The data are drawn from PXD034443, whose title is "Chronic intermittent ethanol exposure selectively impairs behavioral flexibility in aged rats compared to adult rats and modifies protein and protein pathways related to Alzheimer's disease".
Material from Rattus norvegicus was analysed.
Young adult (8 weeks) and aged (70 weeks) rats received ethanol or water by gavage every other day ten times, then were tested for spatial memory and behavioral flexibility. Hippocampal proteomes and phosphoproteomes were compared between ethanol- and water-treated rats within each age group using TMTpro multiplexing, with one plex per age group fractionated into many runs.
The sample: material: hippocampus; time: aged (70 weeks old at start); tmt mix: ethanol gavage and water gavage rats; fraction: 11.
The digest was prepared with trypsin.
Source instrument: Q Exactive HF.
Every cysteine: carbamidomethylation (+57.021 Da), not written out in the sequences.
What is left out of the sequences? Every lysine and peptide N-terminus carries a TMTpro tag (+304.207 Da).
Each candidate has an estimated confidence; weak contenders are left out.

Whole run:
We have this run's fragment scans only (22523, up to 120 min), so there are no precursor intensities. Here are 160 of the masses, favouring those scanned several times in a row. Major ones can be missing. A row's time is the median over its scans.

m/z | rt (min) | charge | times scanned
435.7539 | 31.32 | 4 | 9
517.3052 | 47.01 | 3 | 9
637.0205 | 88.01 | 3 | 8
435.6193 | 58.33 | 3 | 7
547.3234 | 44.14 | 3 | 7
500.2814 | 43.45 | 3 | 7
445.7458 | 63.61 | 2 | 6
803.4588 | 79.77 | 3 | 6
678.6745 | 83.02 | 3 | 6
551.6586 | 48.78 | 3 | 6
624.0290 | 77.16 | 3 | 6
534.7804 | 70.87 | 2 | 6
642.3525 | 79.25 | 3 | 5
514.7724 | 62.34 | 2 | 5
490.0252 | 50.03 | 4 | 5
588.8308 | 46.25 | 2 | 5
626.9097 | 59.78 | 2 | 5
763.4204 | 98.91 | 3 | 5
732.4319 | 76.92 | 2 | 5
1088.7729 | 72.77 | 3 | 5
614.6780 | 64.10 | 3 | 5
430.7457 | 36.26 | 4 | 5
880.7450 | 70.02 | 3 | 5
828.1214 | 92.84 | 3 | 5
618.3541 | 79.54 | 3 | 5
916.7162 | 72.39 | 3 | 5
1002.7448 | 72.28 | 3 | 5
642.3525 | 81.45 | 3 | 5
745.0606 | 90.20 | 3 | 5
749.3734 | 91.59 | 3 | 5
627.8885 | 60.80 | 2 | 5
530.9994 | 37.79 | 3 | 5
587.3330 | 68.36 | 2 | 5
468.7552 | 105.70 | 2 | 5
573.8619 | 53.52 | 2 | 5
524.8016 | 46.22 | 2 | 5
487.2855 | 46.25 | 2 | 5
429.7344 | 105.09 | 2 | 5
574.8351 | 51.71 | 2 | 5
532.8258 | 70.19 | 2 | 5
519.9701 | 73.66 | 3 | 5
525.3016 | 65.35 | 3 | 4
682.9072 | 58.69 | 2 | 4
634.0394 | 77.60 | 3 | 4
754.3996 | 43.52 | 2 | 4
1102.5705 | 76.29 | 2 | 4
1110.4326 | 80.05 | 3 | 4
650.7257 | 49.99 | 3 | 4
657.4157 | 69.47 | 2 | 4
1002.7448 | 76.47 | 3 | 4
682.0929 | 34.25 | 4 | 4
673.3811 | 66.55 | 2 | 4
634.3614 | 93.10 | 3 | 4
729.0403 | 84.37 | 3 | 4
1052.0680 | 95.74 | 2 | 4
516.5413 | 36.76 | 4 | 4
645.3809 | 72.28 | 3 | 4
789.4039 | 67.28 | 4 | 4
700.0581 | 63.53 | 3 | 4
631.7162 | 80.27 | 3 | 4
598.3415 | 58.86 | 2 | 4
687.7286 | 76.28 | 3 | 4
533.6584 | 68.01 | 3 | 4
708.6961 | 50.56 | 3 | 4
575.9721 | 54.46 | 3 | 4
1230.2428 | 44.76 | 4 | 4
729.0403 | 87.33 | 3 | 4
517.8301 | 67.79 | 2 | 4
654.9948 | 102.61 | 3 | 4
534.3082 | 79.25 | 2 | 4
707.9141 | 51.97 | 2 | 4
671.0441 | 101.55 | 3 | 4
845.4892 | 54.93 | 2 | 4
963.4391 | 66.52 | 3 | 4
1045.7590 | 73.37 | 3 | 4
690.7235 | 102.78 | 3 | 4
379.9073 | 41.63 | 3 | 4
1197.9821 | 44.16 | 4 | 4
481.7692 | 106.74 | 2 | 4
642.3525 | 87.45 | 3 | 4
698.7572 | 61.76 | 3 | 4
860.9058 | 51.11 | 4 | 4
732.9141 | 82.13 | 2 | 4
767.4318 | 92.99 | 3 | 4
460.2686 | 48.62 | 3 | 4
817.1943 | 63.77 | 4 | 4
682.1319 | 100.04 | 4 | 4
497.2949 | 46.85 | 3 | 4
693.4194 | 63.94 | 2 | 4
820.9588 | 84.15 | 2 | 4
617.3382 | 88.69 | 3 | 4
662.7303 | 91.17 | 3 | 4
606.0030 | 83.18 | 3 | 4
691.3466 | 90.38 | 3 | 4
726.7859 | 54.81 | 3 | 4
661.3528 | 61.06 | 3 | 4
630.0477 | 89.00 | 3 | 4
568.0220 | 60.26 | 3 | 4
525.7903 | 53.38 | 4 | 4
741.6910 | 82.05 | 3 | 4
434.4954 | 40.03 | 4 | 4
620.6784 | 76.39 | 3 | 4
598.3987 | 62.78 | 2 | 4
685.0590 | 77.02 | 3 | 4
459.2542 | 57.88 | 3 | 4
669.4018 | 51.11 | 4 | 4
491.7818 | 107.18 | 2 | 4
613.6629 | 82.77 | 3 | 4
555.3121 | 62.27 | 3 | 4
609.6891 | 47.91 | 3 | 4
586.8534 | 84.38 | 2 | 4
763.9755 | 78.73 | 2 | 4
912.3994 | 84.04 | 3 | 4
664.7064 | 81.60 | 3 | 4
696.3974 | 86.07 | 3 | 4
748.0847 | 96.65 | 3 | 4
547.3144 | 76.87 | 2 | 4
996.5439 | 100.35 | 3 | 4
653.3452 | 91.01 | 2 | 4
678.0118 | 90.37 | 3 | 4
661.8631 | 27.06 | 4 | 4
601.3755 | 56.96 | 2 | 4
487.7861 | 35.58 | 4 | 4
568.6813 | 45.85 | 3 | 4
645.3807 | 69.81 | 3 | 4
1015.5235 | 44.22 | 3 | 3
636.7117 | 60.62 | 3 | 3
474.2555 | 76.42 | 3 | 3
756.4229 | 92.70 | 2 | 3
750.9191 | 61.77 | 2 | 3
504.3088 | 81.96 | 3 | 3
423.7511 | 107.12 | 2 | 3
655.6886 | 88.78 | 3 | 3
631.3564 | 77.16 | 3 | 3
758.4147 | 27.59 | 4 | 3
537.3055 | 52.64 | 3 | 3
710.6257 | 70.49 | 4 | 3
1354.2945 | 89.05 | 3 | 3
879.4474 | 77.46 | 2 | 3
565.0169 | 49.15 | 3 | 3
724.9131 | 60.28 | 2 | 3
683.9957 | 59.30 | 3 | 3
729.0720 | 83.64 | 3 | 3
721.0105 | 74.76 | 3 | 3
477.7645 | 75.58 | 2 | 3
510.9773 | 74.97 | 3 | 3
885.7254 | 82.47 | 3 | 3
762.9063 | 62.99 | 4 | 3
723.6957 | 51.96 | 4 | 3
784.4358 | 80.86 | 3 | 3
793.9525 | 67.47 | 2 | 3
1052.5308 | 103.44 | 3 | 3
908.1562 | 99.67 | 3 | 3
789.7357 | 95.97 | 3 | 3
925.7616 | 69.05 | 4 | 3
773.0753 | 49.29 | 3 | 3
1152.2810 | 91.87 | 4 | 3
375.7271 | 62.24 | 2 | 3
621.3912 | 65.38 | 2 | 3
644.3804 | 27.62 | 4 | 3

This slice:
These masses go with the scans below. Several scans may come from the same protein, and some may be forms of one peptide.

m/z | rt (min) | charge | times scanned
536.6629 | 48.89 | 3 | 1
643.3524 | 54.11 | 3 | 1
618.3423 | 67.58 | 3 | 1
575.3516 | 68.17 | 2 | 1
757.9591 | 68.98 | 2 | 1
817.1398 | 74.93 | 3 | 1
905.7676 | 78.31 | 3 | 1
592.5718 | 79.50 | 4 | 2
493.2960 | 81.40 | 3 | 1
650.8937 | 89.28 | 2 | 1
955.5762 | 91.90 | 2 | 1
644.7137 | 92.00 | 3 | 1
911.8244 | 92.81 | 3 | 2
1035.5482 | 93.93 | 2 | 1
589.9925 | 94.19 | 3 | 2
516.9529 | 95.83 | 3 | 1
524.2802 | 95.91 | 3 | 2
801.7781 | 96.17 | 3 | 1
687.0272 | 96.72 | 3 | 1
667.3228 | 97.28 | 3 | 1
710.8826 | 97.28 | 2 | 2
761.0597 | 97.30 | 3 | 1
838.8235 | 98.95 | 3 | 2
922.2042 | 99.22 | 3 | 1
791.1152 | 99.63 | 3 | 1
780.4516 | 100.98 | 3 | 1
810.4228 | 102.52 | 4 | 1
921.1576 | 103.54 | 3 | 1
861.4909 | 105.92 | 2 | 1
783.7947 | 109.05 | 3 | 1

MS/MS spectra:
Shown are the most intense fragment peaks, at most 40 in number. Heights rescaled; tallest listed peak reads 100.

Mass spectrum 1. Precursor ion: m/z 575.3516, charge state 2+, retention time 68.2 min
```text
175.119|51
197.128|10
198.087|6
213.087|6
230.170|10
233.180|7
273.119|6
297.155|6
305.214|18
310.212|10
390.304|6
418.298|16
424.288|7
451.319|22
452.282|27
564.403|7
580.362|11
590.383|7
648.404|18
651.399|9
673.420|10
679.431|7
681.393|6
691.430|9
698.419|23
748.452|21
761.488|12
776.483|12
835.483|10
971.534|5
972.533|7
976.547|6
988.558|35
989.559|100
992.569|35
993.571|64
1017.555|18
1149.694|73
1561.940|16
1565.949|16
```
Annotated peaks:
- y1, 175.12
- y2-NH3, 273.12
- tag ion, 305.21
- int(PVI), 310.21
- a1, 424.29
- b1, 452.28
- b3, 648.40
- y6-NH3, 681.39
- y6, 698.42
- b4, 761.49
- p, 1149.69
Leading candidate: FPVIVDR, probability 99%
Source protein: UMP-CMP kinase 2, mitochondrial (Cmpk2, D3ZC63)

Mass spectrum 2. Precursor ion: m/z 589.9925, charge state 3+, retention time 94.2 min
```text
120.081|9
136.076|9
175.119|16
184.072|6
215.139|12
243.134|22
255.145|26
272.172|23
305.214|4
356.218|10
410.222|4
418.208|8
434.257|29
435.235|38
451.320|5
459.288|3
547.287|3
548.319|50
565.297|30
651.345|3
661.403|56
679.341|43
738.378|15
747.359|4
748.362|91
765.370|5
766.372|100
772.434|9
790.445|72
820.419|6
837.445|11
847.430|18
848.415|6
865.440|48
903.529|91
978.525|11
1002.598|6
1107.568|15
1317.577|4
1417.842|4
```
Annotated peaks:
- imm Y, 136.08
- y1, 175.12
- int(LE-CO), 215.14
- int(LE), 243.13
- y2-NH3, 255.15
- y2, 272.17
- tag ion, 305.21
- int(LEI), 356.22
- y3-NH3, 418.21
- b1, 434.26
- y3, 435.24
- b2-H2O, 547.29
- y4, 548.32
- b2, 565.30
- a3, 651.35
- y5, 661.40
- b3, 679.34
- a4, 738.38
- b4-H2O, 748.36
- b4, 766.37
- y6-H2O, 772.43
- y6, 790.45
- a5, 837.45
- b5-H2O, 847.43
- b5-NH3, 848.42
- b5, 865.44
- y7, 903.53
- b6, 978.53
- y8, 1002.60
- b7, 1107.57
Leading candidate: EMNSVLEILYPR, probability 99%
Source protein: Cartilage acidic protein 1 (Crtac1, A0A096MJG4)

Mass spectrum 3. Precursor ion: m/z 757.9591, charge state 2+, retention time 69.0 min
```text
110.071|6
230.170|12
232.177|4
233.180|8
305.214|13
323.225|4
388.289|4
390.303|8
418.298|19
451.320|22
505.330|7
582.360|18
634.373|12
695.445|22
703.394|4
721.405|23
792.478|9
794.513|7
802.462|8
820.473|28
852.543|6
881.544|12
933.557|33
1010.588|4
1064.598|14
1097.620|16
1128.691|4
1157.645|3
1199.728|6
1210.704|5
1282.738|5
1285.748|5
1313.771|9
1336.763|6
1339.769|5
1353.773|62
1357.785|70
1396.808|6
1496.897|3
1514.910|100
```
Annotated peaks:
- tag ion, 305.21
- a1, 390.30
- b1, 418.30
- y1, 451.32
- b2, 505.33
- y2, 582.36
- b3, 634.37
- y3, 695.45
- b4-H2O, 703.39
- b4, 721.41
- a5, 792.48
- y4, 794.51
- b5-H2O, 802.46
- b5, 820.47
- y5, 881.54
- b6, 933.56
- y6, 1010.59
- b7, 1064.60
- y7, 1097.62
- p, 1514.91
Leading candidate: LSESVLMK, probability 99%
Source protein: Serine/threonine-protein kinase BRSK1 (Brsk1, B2DD29) (or a close relative)

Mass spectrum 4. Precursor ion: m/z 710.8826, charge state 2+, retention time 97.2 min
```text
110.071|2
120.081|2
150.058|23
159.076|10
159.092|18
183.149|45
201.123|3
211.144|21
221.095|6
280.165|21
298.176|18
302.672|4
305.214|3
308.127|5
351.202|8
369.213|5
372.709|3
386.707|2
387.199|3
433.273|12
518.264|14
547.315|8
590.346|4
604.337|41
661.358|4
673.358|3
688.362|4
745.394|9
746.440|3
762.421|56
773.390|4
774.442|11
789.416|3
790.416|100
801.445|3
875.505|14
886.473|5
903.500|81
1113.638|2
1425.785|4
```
Annotated peaks:
- y1, 150.06
- int(SA), 159.08
- imm W, 159.09
- int(LP-CO), 183.15
- int(IS), 201.12
- int(LP), 211.14
- y2, 221.10
- int(PIS-H2O), 280.17
- int(PIS), 298.18
- tag ion, 305.21
- y3, 308.13
- int(PISA), 369.21
- b1, 433.27
- y5, 518.26
- b2, 547.32
- b3, 604.34
- a4, 762.42
- b4-NH3, 773.39
- b4, 790.42
- a5, 875.51
- b5-NH3, 886.47
- b5, 903.50
- b7, 1113.64
Leading candidate: QNGWLPISAM, probability 99%
Source protein: NADH dehydrogenase [ubiquinone] flavoprotein 2, mitochondrial (Ndufv2, P19234)

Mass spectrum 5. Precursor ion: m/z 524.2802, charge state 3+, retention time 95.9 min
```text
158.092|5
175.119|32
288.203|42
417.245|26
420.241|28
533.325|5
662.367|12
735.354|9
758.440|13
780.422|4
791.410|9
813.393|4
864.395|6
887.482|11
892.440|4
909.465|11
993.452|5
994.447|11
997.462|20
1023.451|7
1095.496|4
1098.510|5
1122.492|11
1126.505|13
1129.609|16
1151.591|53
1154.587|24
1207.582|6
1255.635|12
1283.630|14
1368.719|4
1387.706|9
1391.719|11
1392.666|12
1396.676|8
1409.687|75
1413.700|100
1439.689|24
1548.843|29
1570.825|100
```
Annotated peaks:
- y1-NH3, 158.09
- y1, 175.12
- y2, 288.20
- y3, 417.25
- b1, 420.24
- b2, 533.33
- b3, 662.37
- y6, 758.44
- b4, 813.39
- y7-NH3, 892.44
- y7, 909.47
- y9, 1151.59
- b7, 1154.59
- a8, 1255.64
- b8, 1283.63
- p, 1570.83
Leading candidate: DIEEIIDELR plus a sodium ion in place of a proton (+21.982 Da), site not determined, probability 90%
Source protein: NADH dehydrogenase [ubiquinone] flavoprotein 2, mitochondrial (Ndufv2, P19234)

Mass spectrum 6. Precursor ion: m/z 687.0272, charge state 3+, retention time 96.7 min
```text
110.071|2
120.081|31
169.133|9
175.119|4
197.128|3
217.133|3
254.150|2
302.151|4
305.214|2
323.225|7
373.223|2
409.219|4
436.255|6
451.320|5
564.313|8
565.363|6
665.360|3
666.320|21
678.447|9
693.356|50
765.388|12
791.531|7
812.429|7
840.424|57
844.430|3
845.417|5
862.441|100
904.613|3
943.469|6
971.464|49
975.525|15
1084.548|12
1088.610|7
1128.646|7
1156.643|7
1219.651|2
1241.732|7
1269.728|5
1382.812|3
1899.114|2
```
Annotated peaks:
- imm F, 120.08
- int(PV-CO), 169.13
- y1, 175.12
- int(PV), 197.13
- int(PVG), 254.15
- tag ion, 305.21
- y3, 409.22
- b1, 436.26
- b2, 564.31
- a3, 665.36
- y6, 666.32
- b3, 693.36
- y7, 765.39
- a4, 812.43
- b4, 840.42
- y8-H2O, 844.43
- y8-NH3, 845.42
- y8, 862.44
- a5, 943.47
- b5, 971.46
- y9, 975.53
- b6, 1084.55
- y10, 1088.61
- y11, 1219.65
Leading candidate: MQEFMILPVGAESFR, probability 99%
Source protein: Gamma-enolase (Eno2, P07323)

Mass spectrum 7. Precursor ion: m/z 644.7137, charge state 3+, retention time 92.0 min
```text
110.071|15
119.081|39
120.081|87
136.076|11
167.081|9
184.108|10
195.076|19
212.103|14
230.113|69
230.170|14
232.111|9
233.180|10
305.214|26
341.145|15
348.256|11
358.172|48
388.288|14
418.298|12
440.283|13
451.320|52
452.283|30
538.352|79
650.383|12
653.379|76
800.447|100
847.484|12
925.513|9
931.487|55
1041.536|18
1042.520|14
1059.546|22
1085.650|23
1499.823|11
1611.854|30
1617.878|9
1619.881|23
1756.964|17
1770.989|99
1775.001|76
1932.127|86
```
Annotated peaks:
- tag ion, 305.21
- b1, 418.30
- y1, 451.32
- y2, 538.35
- b5, 847.48
- y7, 1085.65
- p, 1932.13
Leading candidate: LLNSDLGELISK with a sodium ion in place of a proton (+21.982 Da); the site is not settled, probability 40%
Source protein: Focal adhesion kinase 1 (Ptk2, O35346), if the peptide is right

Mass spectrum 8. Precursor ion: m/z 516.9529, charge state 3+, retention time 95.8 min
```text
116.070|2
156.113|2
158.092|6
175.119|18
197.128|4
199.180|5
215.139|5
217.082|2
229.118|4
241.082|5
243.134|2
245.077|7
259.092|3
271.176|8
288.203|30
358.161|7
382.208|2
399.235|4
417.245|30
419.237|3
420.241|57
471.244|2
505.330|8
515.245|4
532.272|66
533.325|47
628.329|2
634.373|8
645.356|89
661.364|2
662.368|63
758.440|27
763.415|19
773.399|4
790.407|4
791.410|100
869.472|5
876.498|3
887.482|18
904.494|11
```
Against scan 5, the neutral mass is about 21.98 Da lighter. The peaks in common include that scan's b1, b2, b3, y1, y2, y3 and y6. Moved by the same mass: that scan's b4 to 791.41, y7 to 887.48.
Annotated peaks:
- y1-NH3, 158.09
- y1, 175.12
- int(IE-CO), 215.14
- int(DE-CO), 217.08
- int(ID), 229.12
- int(EE-H2O), 241.08
- int(IE), 243.13
- int(DE), 245.08
- int(EE), 259.09
- y2-NH3, 271.18
- y2, 288.20
- int(IDE), 358.16
- y3-H2O, 399.24
- y3, 417.25
- b1, 420.24
- int(EIID), 471.24
- a2, 505.33
- y4-NH3, 515.25
- y4, 532.27
- b2, 533.33
- y5-NH3, 628.33
- a3, 634.37
- y5, 645.36
- b3, 662.37
- y6, 758.44
- a4, 763.42
- b4-H2O, 773.40
- b4, 791.41
- y7-H2O, 869.47
- a5, 876.50
- y7, 887.48
- b5, 904.49
Leading candidate: DIEEIIDELR, probability 99%
Source protein: NADH dehydrogenase [ubiquinone] flavoprotein 2, mitochondrial (Ndufv2, P19234)

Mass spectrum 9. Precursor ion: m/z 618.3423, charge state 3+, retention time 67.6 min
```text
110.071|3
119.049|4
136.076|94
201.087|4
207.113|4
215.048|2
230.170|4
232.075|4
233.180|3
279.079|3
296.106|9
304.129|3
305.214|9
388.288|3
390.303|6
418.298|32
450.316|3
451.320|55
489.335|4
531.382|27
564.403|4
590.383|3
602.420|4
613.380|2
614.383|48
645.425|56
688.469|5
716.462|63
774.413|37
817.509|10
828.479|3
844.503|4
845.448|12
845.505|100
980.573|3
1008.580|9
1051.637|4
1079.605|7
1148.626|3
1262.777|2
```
Annotated peaks:
- imm Y, 136.08
- int(AE), 201.09
- int(AC), 232.08
- tag ion, 305.21
- a1, 390.30
- b1, 418.30
- y1, 451.32
- b2, 531.38
- y2, 614.38
- b3, 645.43
- a4, 688.47
- b4, 716.46
- y3, 774.41
- a5, 817.51
- b5-NH3, 828.48
- y4, 845.45
- b5, 845.51
- b7, 1079.61
Leading candidate: LINAEYACYK, probability 99%
Source protein: Rap1 GTPase-activating protein (Rap1gap, A0A8I5ZN32)

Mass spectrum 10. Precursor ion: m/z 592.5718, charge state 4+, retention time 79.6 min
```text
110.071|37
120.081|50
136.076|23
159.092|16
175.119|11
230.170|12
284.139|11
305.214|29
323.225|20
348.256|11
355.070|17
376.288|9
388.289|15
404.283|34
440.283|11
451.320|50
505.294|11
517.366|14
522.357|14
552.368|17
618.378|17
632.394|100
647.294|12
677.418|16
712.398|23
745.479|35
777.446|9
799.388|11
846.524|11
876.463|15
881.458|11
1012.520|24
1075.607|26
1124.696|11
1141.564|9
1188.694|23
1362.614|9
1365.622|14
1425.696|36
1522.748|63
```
Annotated peaks:
- imm H, 110.07
- imm Y, 136.08
- imm W, 159.09
- int(PW), 284.14
- tag ion, 305.21
- a1, 376.29
- b1, 404.28
- y1, 451.32
- b2, 517.37
- y2, 552.37
- b3, 632.39
- int(PPWEH), 647.29
- y3, 712.40
- b4, 745.48
- b5, 846.52
- y5, 1012.52
- y6, 1141.56
Leading candidate: VIDLTPPWEHYCTK, probability 99%
Source protein: Auxilin (Dnajc6, A0A8I6AMT9)

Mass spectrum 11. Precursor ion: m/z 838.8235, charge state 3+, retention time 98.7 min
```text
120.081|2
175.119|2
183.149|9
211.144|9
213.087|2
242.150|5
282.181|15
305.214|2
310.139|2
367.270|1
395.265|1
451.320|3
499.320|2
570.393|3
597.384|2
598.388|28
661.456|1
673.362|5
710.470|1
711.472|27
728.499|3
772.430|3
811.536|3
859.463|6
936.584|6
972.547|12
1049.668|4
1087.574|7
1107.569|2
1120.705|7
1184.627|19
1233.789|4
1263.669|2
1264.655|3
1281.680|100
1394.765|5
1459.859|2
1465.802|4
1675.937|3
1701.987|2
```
Annotated peaks:
- y1, 175.12
- int(PL-CO), 183.15
- int(PL), 211.14
- int(PD), 213.09
- int(LQ), 242.15
- int(PLA), 282.18
- tag ion, 305.21
- int(PPD), 310.14
- int(PLAL), 395.27
- b2, 499.32
- a3, 570.39
- b3, 598.39
- y6, 673.36
- b4, 711.47
- y7, 772.43
- y8, 859.46
- b6, 936.58
- y9, 972.55
- b7, 1049.67
- y10, 1087.57
- b8, 1120.71
- y11, 1184.63
- b9, 1233.79
- y12-H2O, 1263.67
- y12-NH3, 1264.66
- y12, 1281.68
- y13, 1394.77
- y14, 1465.80
- y16, 1675.94
Leading candidate: PPVLQPLALPPDLSVGQALER, probability 99%
Source protein: Phosphoribosylformylglycinamidine synthase (Pfas, D4AB17)

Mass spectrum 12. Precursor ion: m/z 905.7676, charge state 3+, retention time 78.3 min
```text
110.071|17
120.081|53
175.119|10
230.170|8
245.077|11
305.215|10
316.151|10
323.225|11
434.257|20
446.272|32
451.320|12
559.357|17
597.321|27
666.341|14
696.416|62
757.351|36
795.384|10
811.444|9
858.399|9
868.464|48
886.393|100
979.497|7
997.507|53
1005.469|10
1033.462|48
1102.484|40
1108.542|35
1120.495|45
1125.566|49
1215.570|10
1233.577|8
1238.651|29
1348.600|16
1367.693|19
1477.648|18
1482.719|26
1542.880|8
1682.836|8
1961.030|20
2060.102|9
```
Annotated peaks:
- imm H, 110.07
- imm F, 120.08
- y1, 175.12
- int(DE), 245.08
- tag ion, 305.22
- int(SLD), 316.15
- b1, 434.26
- y4, 446.27
- y5, 559.36
- b2, 597.32
- y6, 696.42
- b3, 757.35
- y7, 811.44
- a4, 858.40
- y8, 868.46
- b4, 886.39
- y9-H2O, 979.50
- y9, 997.51
- a5, 1005.47
- b5, 1033.46
- b6-H2O, 1102.48
- y10-NH3, 1108.54
- b6, 1120.50
- y10, 1125.57
- b7-H2O, 1215.57
- b7, 1233.58
- y11, 1238.65
- b8, 1348.60
- y12, 1367.69
- b9, 1477.65
- y13, 1482.72
- y15, 1682.84
Leading candidate: EYCEFSLDELQEGDHIGLTR, probability 99%
Source protein: Neuralized-like protein 4 (Neurl4, D4A198)

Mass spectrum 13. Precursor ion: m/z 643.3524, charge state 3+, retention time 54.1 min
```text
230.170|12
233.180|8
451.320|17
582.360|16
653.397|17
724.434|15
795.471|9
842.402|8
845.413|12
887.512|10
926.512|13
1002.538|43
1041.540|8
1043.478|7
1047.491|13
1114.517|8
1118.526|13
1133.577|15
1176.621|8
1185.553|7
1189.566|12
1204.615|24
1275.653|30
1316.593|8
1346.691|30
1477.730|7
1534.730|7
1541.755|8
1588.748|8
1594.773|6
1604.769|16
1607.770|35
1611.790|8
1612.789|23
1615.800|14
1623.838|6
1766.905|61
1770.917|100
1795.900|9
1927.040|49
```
Annotated peaks: nothing assigned
Leading candidate: none found

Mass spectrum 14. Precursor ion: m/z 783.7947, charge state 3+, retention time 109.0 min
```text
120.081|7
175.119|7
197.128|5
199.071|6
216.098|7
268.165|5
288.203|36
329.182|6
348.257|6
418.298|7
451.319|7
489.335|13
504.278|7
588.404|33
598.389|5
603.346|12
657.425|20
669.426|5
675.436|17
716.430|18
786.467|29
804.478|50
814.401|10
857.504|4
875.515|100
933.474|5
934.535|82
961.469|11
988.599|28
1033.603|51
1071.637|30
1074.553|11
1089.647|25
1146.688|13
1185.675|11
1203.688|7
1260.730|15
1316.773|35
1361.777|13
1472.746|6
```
Annotated peaks:
- imm F, 120.08
- y1, 175.12
- int(TN), 216.10
- y2, 288.20
- int(LTN), 329.18
- b1, 418.30
- b2, 489.34
- y4, 504.28
- b3, 588.40
- y5, 603.35
- b4-H2O, 657.43
- b4, 675.44
- y6, 716.43
- b5-H2O, 786.47
- b5, 804.48
- b6-H2O, 857.50
- b6, 875.52
- y8, 934.54
- b7, 988.60
- y9, 1033.60
- b8-H2O, 1071.64
- b8, 1089.65
- y10, 1146.69
- b9-H2O, 1185.68
- b9, 1203.69
- y11, 1260.73
- b10, 1316.77
- y12, 1361.78
Leading candidate: LAVSEALTNLVFALVTDLR, probability 99%
Source protein: Phosphoribosylformylglycinamidine synthase (Pfas, D4AB17)

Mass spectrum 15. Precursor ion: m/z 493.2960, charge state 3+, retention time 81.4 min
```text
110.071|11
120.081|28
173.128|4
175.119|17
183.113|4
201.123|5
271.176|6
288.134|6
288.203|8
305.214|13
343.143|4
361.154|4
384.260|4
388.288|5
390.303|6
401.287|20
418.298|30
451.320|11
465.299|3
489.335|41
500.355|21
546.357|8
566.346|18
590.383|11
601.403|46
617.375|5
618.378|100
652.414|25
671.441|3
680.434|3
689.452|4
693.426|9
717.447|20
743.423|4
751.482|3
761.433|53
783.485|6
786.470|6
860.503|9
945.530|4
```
Annotated peaks:
- int(TV-CO), 173.13
- y1, 175.12
- int(TV-H2O), 183.11
- int(TV), 201.12
- y2-NH3, 271.18
- y2, 288.20
- tag ion, 305.21
- int(VCT-H2O), 343.14
- int(VCT), 361.15
- y3-NH3, 384.26
- a1, 390.30
- y3, 401.29
- b1, 418.30
- b2, 489.34
- y4, 500.36
- a3, 590.38
- y5, 601.40
- b3, 618.38
- a4, 689.45
- b4, 717.45
- y6-H2O, 743.42
- y6, 761.43
- y7, 860.50
Leading candidate: LAEVCTVLLR, probability 99%
Source protein: Bcl-2-related ovarian killer protein (Bok, Q792S6)

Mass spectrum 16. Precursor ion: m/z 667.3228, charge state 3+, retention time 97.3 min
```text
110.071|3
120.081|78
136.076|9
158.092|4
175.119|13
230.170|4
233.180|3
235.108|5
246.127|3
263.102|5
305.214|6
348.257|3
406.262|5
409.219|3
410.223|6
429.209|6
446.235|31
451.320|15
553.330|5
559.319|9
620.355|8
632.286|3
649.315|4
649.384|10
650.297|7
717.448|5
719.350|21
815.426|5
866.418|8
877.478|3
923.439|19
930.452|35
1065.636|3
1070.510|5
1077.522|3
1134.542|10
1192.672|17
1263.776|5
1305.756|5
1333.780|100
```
Annotated peaks:
- imm F, 120.08
- y1-NH3, 158.09
- y1, 175.12
- int(FD-CO), 235.11
- int(FD), 263.10
- tag ion, 305.21
- b1, 406.26
- y4-NH3, 429.21
- y4, 446.24
- b2, 553.33
- y5, 559.32
- y6, 719.35
- b4, 815.43
- y7, 866.42
- y8, 923.44
- b5, 930.45
- y9, 1070.51
- b6, 1077.52
- b7, 1134.54
Leading candidate: TFDFDFGFCIPSSR, probability 99%
Source protein: Similar to Unc-119 protein homolog (Retinal protein 4) (RRG4) (Predicted), isoform CRA_a (Unc119b, A6J1W7)

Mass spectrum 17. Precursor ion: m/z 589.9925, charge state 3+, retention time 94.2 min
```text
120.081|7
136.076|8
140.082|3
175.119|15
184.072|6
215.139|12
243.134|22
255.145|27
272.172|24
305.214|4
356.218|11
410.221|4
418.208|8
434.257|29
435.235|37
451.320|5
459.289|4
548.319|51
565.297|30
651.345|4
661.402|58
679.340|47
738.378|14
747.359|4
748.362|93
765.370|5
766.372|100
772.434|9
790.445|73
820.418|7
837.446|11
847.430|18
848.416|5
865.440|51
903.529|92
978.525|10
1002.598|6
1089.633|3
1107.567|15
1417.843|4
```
The same precursor as scan 2 and at about the same time. Shared peaks include scan 2's y1, y2, y3, y4, y5, y6, y7 and y8.
Annotated peaks:
- imm Y, 136.08
- y1, 175.12
- int(LE-CO), 215.14
- int(LE), 243.13
- y2-NH3, 255.15
- y2, 272.17
- tag ion, 305.21
- int(LEI), 356.22
- y3-NH3, 418.21
- b1, 434.26
- y3, 435.24
- y4, 548.32
- b2, 565.30
- a3, 651.35
- y5, 661.40
- b3, 679.34
- a4, 738.38
- b4-H2O, 748.36
- b4, 766.37
- y6-H2O, 772.43
- y6, 790.45
- a5, 837.45
- b5-H2O, 847.43
- b5-NH3, 848.42
- b5, 865.44
- y7, 903.53
- b6, 978.53
- y8, 1002.60
- y9, 1089.63
- b7, 1107.57
Leading candidate: EMNSVLEILYPR, probability 99%
Source protein: Cartilage acidic protein 1 (Crtac1, A0A096MJG4)

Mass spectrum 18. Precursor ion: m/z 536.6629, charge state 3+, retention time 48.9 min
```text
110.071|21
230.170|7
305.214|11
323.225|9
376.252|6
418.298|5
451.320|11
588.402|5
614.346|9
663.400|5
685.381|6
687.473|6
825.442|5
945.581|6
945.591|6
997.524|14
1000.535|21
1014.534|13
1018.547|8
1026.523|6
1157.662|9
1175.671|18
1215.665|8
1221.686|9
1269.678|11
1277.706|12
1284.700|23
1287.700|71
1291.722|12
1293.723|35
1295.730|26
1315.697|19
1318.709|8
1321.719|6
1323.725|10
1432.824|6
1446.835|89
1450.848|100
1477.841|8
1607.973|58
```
Annotated peaks:
- imm H, 110.07
- tag ion, 305.21
- b1, 376.25
- y1, 451.32
- b3, 588.40
- y3, 685.38
- b4, 687.47
- b8, 1157.66
- p, 1607.97
Leading candidate: AVLVVHPDK + a sodium ion in place of a proton (+21.982 Da) (site open), probability 40%
Source protein: Auxilin (Dnajc6, A0A8I6AMT9), if the peptide is right

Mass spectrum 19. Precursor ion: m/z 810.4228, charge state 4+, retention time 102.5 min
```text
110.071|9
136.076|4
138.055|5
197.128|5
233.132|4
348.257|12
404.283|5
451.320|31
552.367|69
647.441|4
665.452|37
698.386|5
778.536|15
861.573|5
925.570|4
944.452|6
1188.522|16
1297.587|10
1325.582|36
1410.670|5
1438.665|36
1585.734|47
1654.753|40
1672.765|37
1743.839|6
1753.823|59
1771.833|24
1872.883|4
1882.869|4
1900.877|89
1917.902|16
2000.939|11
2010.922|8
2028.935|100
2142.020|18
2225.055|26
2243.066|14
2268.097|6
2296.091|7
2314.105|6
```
Annotated peaks:
- imm H, 110.07
- imm Y, 136.08
- b1, 404.28
- y1, 451.32
- y2, 552.37
- y3-H2O, 647.44
- y3, 665.45
- b3, 698.39
- y4, 778.54
- y5-CH4SO, 861.57
- y5, 925.57
- b5, 944.45
- b7, 1188.52
- a8, 1297.59
- b8, 1325.58
- a9, 1410.67
- b9, 1438.67
- b10, 1585.73
- b11-H2O, 1654.75
- b11, 1672.77
- a12, 1743.84
- b12-H2O, 1753.82
- b12, 1771.83
- a13, 1872.88
- b13-H2O, 1882.87
- b13, 1900.88
- a14, 2000.94
- b14-H2O, 2010.92
- b14, 2028.94
- b15, 2142.02
- b16-H2O, 2225.06
- b16, 2243.07
- b17-H2O, 2296.09
- b17, 2314.11
Leading candidate: VMYMDEDHLFSVEQITAM(+15.99)LLTK, probability 99%
Source protein: Heat shock protein 105 kDa (Hsph1, Q66HA8)

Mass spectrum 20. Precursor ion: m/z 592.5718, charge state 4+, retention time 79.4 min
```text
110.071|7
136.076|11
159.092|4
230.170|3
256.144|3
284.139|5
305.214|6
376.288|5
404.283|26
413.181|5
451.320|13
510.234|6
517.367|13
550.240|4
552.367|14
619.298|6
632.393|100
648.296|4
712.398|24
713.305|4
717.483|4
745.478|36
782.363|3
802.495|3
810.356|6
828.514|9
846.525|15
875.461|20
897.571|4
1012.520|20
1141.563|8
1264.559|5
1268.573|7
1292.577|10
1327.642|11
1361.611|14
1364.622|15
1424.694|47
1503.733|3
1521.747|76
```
The same precursor as scan 10 and at about the same time. The peaks in common include that scan's b3, b4, b5, y1, y2, y3, y5 and y6.
Annotated peaks:
- imm H, 110.07
- imm Y, 136.08
- imm W, 159.09
- int(PW-CO), 256.14
- int(PW), 284.14
- tag ion, 305.21
- a1, 376.29
- b1, 404.28
- int(PWE), 413.18
- y1, 451.32
- int(PPWE), 510.23
- b2, 517.37
- int(PWEH), 550.24
- y2, 552.37
- b3, 632.39
- y3, 712.40
- int(PWEHY), 713.31
- a4, 717.48
- b4, 745.48
- int(PPWEHY), 810.36
- b5-H2O, 828.51
- b5, 846.53
- y4, 875.46
- y5, 1012.52
- y6, 1141.56
- y7, 1327.64
- y8, 1424.69
- y9-H2O, 1503.73
- y9, 1521.75
Leading candidate: VIDLTPPWEHYCTK, probability 99%
Source protein: Auxilin (Dnajc6, A0A8I6AMT9)

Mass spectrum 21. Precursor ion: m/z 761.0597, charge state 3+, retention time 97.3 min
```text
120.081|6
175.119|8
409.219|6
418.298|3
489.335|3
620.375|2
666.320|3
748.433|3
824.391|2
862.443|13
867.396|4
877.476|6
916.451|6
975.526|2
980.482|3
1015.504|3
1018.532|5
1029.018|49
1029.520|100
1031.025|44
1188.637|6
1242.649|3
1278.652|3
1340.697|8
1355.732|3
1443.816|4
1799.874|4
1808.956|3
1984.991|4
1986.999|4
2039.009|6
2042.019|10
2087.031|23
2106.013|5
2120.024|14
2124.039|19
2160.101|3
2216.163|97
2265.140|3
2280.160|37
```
Compared with scan 6, this peptide measures about 222.10 Da heavier. Recurring here: that scan's y1, y3, y6, y8 and y9.
Annotated peaks:
- imm F, 120.08
- y1, 175.12
- y3, 409.22
- b1, 418.30
- b2, 489.34
- b3, 620.38
- y6, 666.32
- b4, 748.43
- y8, 862.44
- y9, 975.53
- b8-CH4SO, 1242.65
- b9-CH4SO, 1355.73
- y16-CH4SO, 1799.87
- b14-CH4SO, 1808.96
Leading candidate: LAMQEFM(+15.99)ILPVGAESFR, carrying a sodium ion in place of a proton (+21.982 Da) at an undetermined site, probability 75%
Source protein: Gamma-enolase (Eno2, P07323), if the peptide is right

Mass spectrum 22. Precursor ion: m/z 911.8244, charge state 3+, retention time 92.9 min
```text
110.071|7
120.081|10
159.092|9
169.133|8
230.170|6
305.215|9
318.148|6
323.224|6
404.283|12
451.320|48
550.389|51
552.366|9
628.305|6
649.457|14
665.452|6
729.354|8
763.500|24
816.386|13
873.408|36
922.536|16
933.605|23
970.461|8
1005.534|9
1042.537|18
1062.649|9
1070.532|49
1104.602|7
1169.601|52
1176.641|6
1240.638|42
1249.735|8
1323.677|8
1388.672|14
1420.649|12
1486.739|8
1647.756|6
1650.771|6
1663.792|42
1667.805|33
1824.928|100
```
Annotated peaks:
- imm W, 159.09
- tag ion, 305.22
- int(VAM(+15.99)), 318.15
- y1, 451.32
- y2, 550.39
- y3, 649.46
- b3, 729.35
- y4, 763.50
- b4, 816.39
- b5, 873.41
- y6, 933.61
- b6, 970.46
- b7-CH4SO, 1005.53
- y7, 1062.65
- b8-CH4SO, 1104.60
Leading candidate: YM(+15.99)NSGPVVAM(+15.99)VWEGLNVVK, probability 99%
Source protein: Nucleoside diphosphate kinase B (Nme2, P19804)

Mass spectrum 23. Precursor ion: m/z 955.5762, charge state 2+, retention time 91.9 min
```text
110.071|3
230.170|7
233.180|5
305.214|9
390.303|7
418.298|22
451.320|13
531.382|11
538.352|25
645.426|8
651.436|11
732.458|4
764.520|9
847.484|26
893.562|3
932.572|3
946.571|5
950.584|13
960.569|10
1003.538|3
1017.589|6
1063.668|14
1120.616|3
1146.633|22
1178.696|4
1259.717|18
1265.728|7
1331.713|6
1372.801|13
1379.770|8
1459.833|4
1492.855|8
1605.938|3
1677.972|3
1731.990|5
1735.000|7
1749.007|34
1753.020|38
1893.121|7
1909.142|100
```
Annotated peaks:
- tag ion, 305.21
- a1, 390.30
- b1, 418.30
- y1, 451.32
- b2, 531.38
- y2, 538.35
- b3, 645.43
- y3, 651.44
- b4, 732.46
- y4, 764.52
- b5, 847.48
- y5, 893.56
- y6-H2O, 932.57
- p-H2O(2+), 946.57
- y6, 950.58
- b6, 960.57
- b7, 1017.59
- y7, 1063.67
- b8, 1146.63
- y8, 1178.70
- b9, 1259.72
- y9, 1265.73
- b10, 1372.80
- y10, 1379.77
- b11, 1459.83
- y11, 1492.86
Leading candidate: LLNSDLGELISK, probability 99%
Source protein: Focal adhesion kinase 1 (Ptk2, O35346)

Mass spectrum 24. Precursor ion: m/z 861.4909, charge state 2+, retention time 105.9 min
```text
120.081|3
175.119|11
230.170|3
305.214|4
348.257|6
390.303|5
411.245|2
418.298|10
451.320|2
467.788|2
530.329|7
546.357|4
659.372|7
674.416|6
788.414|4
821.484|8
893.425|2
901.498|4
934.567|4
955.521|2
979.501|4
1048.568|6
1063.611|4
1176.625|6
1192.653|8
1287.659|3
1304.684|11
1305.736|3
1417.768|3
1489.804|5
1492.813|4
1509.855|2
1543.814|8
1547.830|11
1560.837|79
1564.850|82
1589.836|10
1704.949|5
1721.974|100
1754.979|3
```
Annotated peaks:
- imm F, 120.08
- y1, 175.12
- tag ion, 305.21
- a1, 390.30
- b1, 418.30
- y4, 530.33
- b2, 546.36
- y5, 659.37
- b3, 674.42
- y6, 788.41
- b4, 821.48
- y7, 901.50
- b5, 934.57
- y8, 1048.57
- b6, 1063.61
- y9, 1176.63
- b7, 1192.65
- y10-NH3, 1287.66
- y10, 1304.68
- b8, 1305.74
- p, 1721.97
Leading candidate: LQQFIEELLER, probability 99%
Source protein: F-box protein 41 (Fbxo41, A0A0G2K9A9)

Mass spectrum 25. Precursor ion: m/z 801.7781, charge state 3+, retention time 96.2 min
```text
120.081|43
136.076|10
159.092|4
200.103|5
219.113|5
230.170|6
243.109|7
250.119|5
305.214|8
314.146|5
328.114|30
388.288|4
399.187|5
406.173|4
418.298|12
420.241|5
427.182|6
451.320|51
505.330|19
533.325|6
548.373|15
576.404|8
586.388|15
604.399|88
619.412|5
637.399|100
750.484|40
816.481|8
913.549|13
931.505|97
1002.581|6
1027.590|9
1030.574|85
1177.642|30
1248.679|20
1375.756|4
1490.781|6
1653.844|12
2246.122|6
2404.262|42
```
Annotated peaks:
- imm F, 120.08
- imm Y, 136.08
- imm W, 159.09
- int(AQ), 200.10
- int(FA), 219.11
- int(QN), 243.11
- tag ion, 305.21
- int(AQN), 314.15
- int(PDD), 328.11
- int(SVPD), 399.19
- int(QNY), 406.17
- b1, 418.30
- int(VPDD), 427.18
- y1, 451.32
- b2, 505.33
- a3, 576.40
- b3-H2O, 586.39
- b3, 604.40
- y2, 637.40
- y3, 750.48
- b5, 816.48
- y4, 913.55
- b6, 931.51
- a7, 1002.58
- y5, 1027.59
- b7, 1030.57
- b8, 1177.64
- b9, 1248.68
- b11, 1490.78
- b12, 1653.84
Leading candidate: LSVPDDVFAQNYIWK, probability 99%
Source protein: CUB and sushi domain-containing protein 3 (Csmd3, A0A8I6A4X5)

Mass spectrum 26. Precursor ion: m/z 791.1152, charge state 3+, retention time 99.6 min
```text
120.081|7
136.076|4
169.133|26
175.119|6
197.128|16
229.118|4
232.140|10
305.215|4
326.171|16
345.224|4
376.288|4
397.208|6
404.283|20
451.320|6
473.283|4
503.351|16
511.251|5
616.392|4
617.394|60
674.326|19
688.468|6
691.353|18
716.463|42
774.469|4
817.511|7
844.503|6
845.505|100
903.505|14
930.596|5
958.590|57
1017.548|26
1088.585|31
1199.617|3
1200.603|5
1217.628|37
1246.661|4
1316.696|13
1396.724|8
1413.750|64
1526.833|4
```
Annotated peaks:
- int(PV-CO), 169.13
- y1, 175.12
- int(PV), 197.13
- int(VE), 229.12
- y2, 232.14
- tag ion, 305.22
- int(PVE), 326.17
- y3, 345.22
- a1, 376.29
- int(PVEA), 397.21
- b1, 404.28
- y4, 473.28
- b2, 503.35
- int(PVEAN), 511.25
- b3, 617.39
- y5-NH3, 674.33
- a4, 688.47
- y5, 691.35
- b4, 716.46
- a5, 817.51
- b5, 845.51
- y7, 903.51
- a6, 930.60
- b6, 958.59
- y8, 1017.55
- y9, 1088.59
- y10-H2O, 1199.62
- y10-NH3, 1200.60
- y10, 1217.63
- y11, 1316.70
- y12-NH3, 1396.72
- y12, 1413.75
- y13, 1526.83
Leading candidate: VVNVELPVEANLVW(+31.99)QLGR, probability 90%
Source protein: Heat shock protein 105 kDa (Hsph1, Q66HA8)

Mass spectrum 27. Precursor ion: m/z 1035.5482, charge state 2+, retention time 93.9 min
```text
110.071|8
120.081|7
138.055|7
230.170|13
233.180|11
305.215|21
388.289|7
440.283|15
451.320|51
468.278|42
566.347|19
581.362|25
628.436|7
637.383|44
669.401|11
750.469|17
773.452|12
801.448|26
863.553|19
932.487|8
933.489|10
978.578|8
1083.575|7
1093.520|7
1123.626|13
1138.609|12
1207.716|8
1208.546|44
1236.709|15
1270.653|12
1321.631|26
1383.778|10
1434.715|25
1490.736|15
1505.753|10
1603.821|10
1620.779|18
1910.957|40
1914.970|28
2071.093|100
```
Annotated peaks:
- tag ion, 305.22
- a1, 440.28
- y1, 451.32
- b1, 468.28
- y2, 566.35
- b2, 581.36
- y3, 637.38
- y4, 750.47
- a4, 773.45
- b4, 801.45
- y5, 863.55
- b5, 932.49
- y6, 978.58
- y7, 1138.61
Leading candidate: YLGYMCDLLADK, probability 99%
Source protein: Auxilin (Dnajc6, A0A8I6AMT9)

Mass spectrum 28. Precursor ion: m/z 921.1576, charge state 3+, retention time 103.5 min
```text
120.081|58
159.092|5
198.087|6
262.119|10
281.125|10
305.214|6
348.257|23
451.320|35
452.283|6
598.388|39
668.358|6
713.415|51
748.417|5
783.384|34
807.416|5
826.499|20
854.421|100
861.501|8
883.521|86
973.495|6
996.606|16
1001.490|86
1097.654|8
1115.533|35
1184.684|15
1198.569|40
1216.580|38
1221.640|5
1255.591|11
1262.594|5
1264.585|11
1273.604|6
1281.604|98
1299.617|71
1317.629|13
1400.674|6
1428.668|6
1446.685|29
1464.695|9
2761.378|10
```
Annotated peaks:
- imm F, 120.08
- int(FN), 262.12
- tag ion, 305.21
- y1, 451.32
- b1, 452.28
- y2, 598.39
- b3, 668.36
- y3, 713.42
- b4, 783.38
- y4, 826.50
- b5, 854.42
- y5, 883.52
- a6, 973.50
- y6, 996.61
- b6, 1001.49
- y7, 1097.65
- b7, 1115.53
- y8, 1184.68
- b8-H2O, 1198.57
- b8, 1216.58
- b9-H2O, 1299.62
- b9, 1317.63
- b10-H2O, 1446.69
- b10, 1464.70
Leading candidate: FSEDAFNTTFISTIGIDFK, probability 99%
Source protein: Ras-related protein Rab-8B (Rab8b, P70550)

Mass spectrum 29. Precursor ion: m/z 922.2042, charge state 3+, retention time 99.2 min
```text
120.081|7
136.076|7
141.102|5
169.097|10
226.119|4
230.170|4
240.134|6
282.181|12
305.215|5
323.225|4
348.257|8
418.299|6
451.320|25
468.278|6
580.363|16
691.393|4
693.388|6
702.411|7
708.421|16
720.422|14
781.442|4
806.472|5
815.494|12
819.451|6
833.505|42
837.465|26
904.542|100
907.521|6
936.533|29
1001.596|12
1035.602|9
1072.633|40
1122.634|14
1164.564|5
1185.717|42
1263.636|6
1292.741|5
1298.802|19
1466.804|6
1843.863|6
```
Annotated peaks:
- int(AP-CO), 141.10
- int(AP), 169.10
- int(APA), 240.13
- int(IAP), 282.18
- tag ion, 305.22
- b1, 418.30
- y1, 451.32
- y2, 580.36
- y3-NH3, 691.39
- b4-H2O, 702.41
- y3, 708.42
- b4, 720.42
- y12-H2O(2+), 781.44
- b5-H2O, 815.49
- y4-H2O, 819.45
- b5, 833.51
- y4, 837.47
- b6, 904.54
- y5, 936.53
- b7, 1001.60
- y6, 1035.60
- b8, 1072.63
- y7, 1122.63
- b9, 1185.72
- y9, 1292.74
- b10, 1298.80
- y11, 1466.80
Leading candidate: INSTIAPALISSGLSVVEQEK, probability 99%
Source protein: Gamma-enolase (Eno2, P07323)

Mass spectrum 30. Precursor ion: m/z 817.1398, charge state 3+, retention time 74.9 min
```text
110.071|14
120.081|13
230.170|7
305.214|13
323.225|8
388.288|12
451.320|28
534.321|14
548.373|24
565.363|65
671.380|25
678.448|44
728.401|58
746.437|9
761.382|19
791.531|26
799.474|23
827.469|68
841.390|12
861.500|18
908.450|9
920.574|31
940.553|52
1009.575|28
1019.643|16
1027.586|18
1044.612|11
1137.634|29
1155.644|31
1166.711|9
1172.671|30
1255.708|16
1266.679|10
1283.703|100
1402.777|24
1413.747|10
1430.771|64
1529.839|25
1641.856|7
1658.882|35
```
Annotated peaks:
- imm H, 110.07
- imm F, 120.08
- tag ion, 305.21
- y1, 451.32
- b2, 534.32
- y2, 565.36
- b3, 671.38
- y3, 678.45
- b4, 728.40
- y4, 791.53
- a5, 799.47
- b5, 827.47
- y5, 920.57
- b6, 940.55
- b7-H2O, 1009.58
- y6, 1019.64
- b7, 1027.59
- b8-H2O, 1137.63
- b8, 1155.64
- y7, 1166.71
- a9, 1255.71
- b9-NH3, 1266.68
- b9, 1283.70
- a10, 1402.78
- b10-NH3, 1413.75
- b10, 1430.77
- b11, 1529.84
- b12-NH3, 1641.86
- b12, 1658.88
Leading candidate: TQHGVLSQQFVELINK, probability 99%
Source protein: Syntaxin-4 (Stx4, Q08850)

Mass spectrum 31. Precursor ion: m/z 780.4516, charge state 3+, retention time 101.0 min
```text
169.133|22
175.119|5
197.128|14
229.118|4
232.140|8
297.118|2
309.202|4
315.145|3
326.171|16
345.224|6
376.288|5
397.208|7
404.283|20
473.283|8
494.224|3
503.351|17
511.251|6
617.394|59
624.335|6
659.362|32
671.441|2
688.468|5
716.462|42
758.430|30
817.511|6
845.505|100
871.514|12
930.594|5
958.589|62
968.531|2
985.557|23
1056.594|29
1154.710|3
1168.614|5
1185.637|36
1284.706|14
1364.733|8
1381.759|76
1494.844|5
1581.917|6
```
Against scan 26, the neutral mass is about 31.99 Da lighter. Shared peaks include that scan's b3, b4, b5, b6, y1, y2, y3 and y4. Shifted by that mass: that scan's y5 to 659.36, y7 to 871.51, y8 to 985.56, y9 to 1056.59, y10 to 1185.64.
Annotated peaks:
- int(PV-CO), 169.13
- y1, 175.12
- int(PV), 197.13
- int(VE), 229.12
- y2, 232.14
- int(WQ), 315.15
- int(PVE), 326.17
- y3, 345.22
- a1, 376.29
- int(PVEA), 397.21
- b1, 404.28
- y4, 473.28
- b2, 503.35
- int(PVEAN), 511.25
- b3, 617.39
- int(PVEANL), 624.34
- y5, 659.36
- a4, 688.47
- b4, 716.46
- y6, 758.43
- a5, 817.51
- b5, 845.51
- y7, 871.51
- a6, 930.59
- b6, 958.59
- y17(2+), 968.53
- y8, 985.56
- y9, 1056.59
- b8, 1154.71
- y10-NH3, 1168.61
- y10, 1185.64
- y11, 1284.71
- y12-NH3, 1364.73
- y12, 1381.76
- y13, 1494.84
- b12, 1581.92
Leading candidate: VVNVELPVEANLVWQLGR, probability 99%
Source protein: Heat shock protein 105 kDa (Hsph1, Q66HA8)

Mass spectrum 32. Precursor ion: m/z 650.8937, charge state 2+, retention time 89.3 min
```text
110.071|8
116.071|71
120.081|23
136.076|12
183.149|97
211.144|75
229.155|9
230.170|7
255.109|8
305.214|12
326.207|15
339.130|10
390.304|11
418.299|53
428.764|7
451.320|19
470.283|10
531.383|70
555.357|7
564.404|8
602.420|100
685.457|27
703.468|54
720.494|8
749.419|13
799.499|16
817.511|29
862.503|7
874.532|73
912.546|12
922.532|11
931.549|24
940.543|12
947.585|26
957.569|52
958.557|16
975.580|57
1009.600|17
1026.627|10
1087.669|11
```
Annotated peaks:
- y1, 116.07
- y2-H2O, 211.14
- y2, 229.16
- tag ion, 305.21
- y3, 326.21
- a1, 390.30
- b1, 418.30
- b2, 531.38
- b3, 602.42
- b4-H2O, 685.46
- b4, 703.47
- b5-H2O, 799.50
- b5, 817.51
- b6, 874.53
- a7, 947.59
- b7-H2O, 957.57
- b7-NH3, 958.56
- b7, 975.58
Leading candidate: LLATNGTPLP, probability 99%
Source protein: Serine/threonine-protein kinase BRSK1 (Brsk1, B2DD29)

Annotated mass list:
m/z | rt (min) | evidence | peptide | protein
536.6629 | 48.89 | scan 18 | AVLVVHPDK, carrying a sodium ion in place of a proton (+21.982 Da) at an undetermined site (only a guess) | Dnajc6, if the peptide is right
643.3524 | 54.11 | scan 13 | unassigned | -
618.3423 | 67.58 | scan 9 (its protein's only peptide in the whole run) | LINAEYACYK | Rap1gap (rests on one peptide)
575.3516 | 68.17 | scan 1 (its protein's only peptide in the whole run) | FPVIVDR | Cmpk2 (rests on one peptide)
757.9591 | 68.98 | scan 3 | LSESVLMK | Brsk1 (or a close relative)
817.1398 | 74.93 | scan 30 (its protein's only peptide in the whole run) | TQHGVLSQQFVELINK | Stx4 (rests on one peptide)
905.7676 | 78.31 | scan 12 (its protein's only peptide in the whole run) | EYCEFSLDELQEGDHIGLTR | Neurl4 (rests on one peptide)
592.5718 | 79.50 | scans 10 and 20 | VIDLTPPWEHYCTK | Dnajc6
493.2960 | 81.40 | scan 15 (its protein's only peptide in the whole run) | LAEVCTVLLR | Bok (rests on one peptide)
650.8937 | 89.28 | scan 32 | LLATNGTPLP | Brsk1
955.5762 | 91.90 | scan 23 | LLNSDLGELISK | Ptk2
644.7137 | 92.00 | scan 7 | LLNSDLGELISK + a sodium ion in place of a proton (+21.982 Da) (site open) (only a guess) | Ptk2, if the peptide is right
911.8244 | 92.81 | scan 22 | YM(+15.99)NSGPVVAM(+15.99)VWEGLNVVK | Nme2
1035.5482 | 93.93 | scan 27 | YLGYMCDLLADK | Dnajc6
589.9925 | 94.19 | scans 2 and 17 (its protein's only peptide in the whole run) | EMNSVLEILYPR | Crtac1 (rests on one peptide)
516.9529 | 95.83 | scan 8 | DIEEIIDELR | Ndufv2
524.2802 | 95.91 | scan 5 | DIEEIIDELR and a sodium ion in place of a proton (+21.982 Da), position not fixed by the fragments | Ndufv2
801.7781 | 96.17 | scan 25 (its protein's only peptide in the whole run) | LSVPDDVFAQNYIWK | Csmd3 (rests on one peptide)
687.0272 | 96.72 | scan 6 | MQEFMILPVGAESFR | Eno2
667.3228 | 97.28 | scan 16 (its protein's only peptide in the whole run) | TFDFDFGFCIPSSR | Unc119b (rests on one peptide)
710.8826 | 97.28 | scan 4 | QNGWLPISAM | Ndufv2
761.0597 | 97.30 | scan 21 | LAMQEFM(+15.99)ILPVGAESFR with a sodium ion in place of a proton (+21.982 Da) (unlocalised) (uncertain) | Eno2, if the peptide is right
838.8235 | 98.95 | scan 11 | PPVLQPLALPPDLSVGQALER | Pfas
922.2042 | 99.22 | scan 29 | INSTIAPALISSGLSVVEQEK | Eno2
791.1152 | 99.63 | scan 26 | VVNVELPVEANLVW(+31.99)QLGR | Hsph1
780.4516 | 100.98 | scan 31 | VVNVELPVEANLVWQLGR | Hsph1
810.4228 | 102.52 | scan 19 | VMYMDEDHLFSVEQITAM(+15.99)LLTK | Hsph1
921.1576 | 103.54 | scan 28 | FSEDAFNTTFISTIGIDFK | Rab8b
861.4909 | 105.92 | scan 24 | LQQFIEELLER | Fbxo41
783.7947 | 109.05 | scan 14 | LAVSEALTNLVFALVTDLR | Pfas

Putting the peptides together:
- Scans 3 and 32: 2 peptides of Serine/threonine-protein kinase BRSK1 (Brsk1, B2DD29). These scans cover residues 70-77 and 769-778 of its 778 residues. 1 of the peptides could also come from a close relative.
- Scans 4, 5 and 8: 2 peptides of NADH dehydrogenase [ubiquinone] flavoprotein 2, mitochondrial (Ndufv2, P19234). These scans cover residues 88-97 and 199-208 of its 248 residues.
- Scans 6 and 29: 2 peptides of Gamma-enolase (Eno2, P07323). These scans cover residues 69-89 and 165-179 of its 434 residues. Scan 21 may belong here too.
- Scans 10, 20 and 27: 2 peptides of Auxilin (Dnajc6, A0A8I6AMT9). These scans cover residues 266-277 and 426-439 of its 968 residues. Scan 18 may belong here too.
- Scans 11 and 14: 2 peptides of Phosphoribosylformylglycinamidine synthase (Pfas, D4AB17). These scans cover residues 646-666 and 741-759 of its 1337 residues.
- Scans 19, 26 and 31: 2 peptides of Heat shock protein 105 kDa (Hsph1, Q66HA8). These scans cover residues 103-124 and 592-609 of its 858 residues.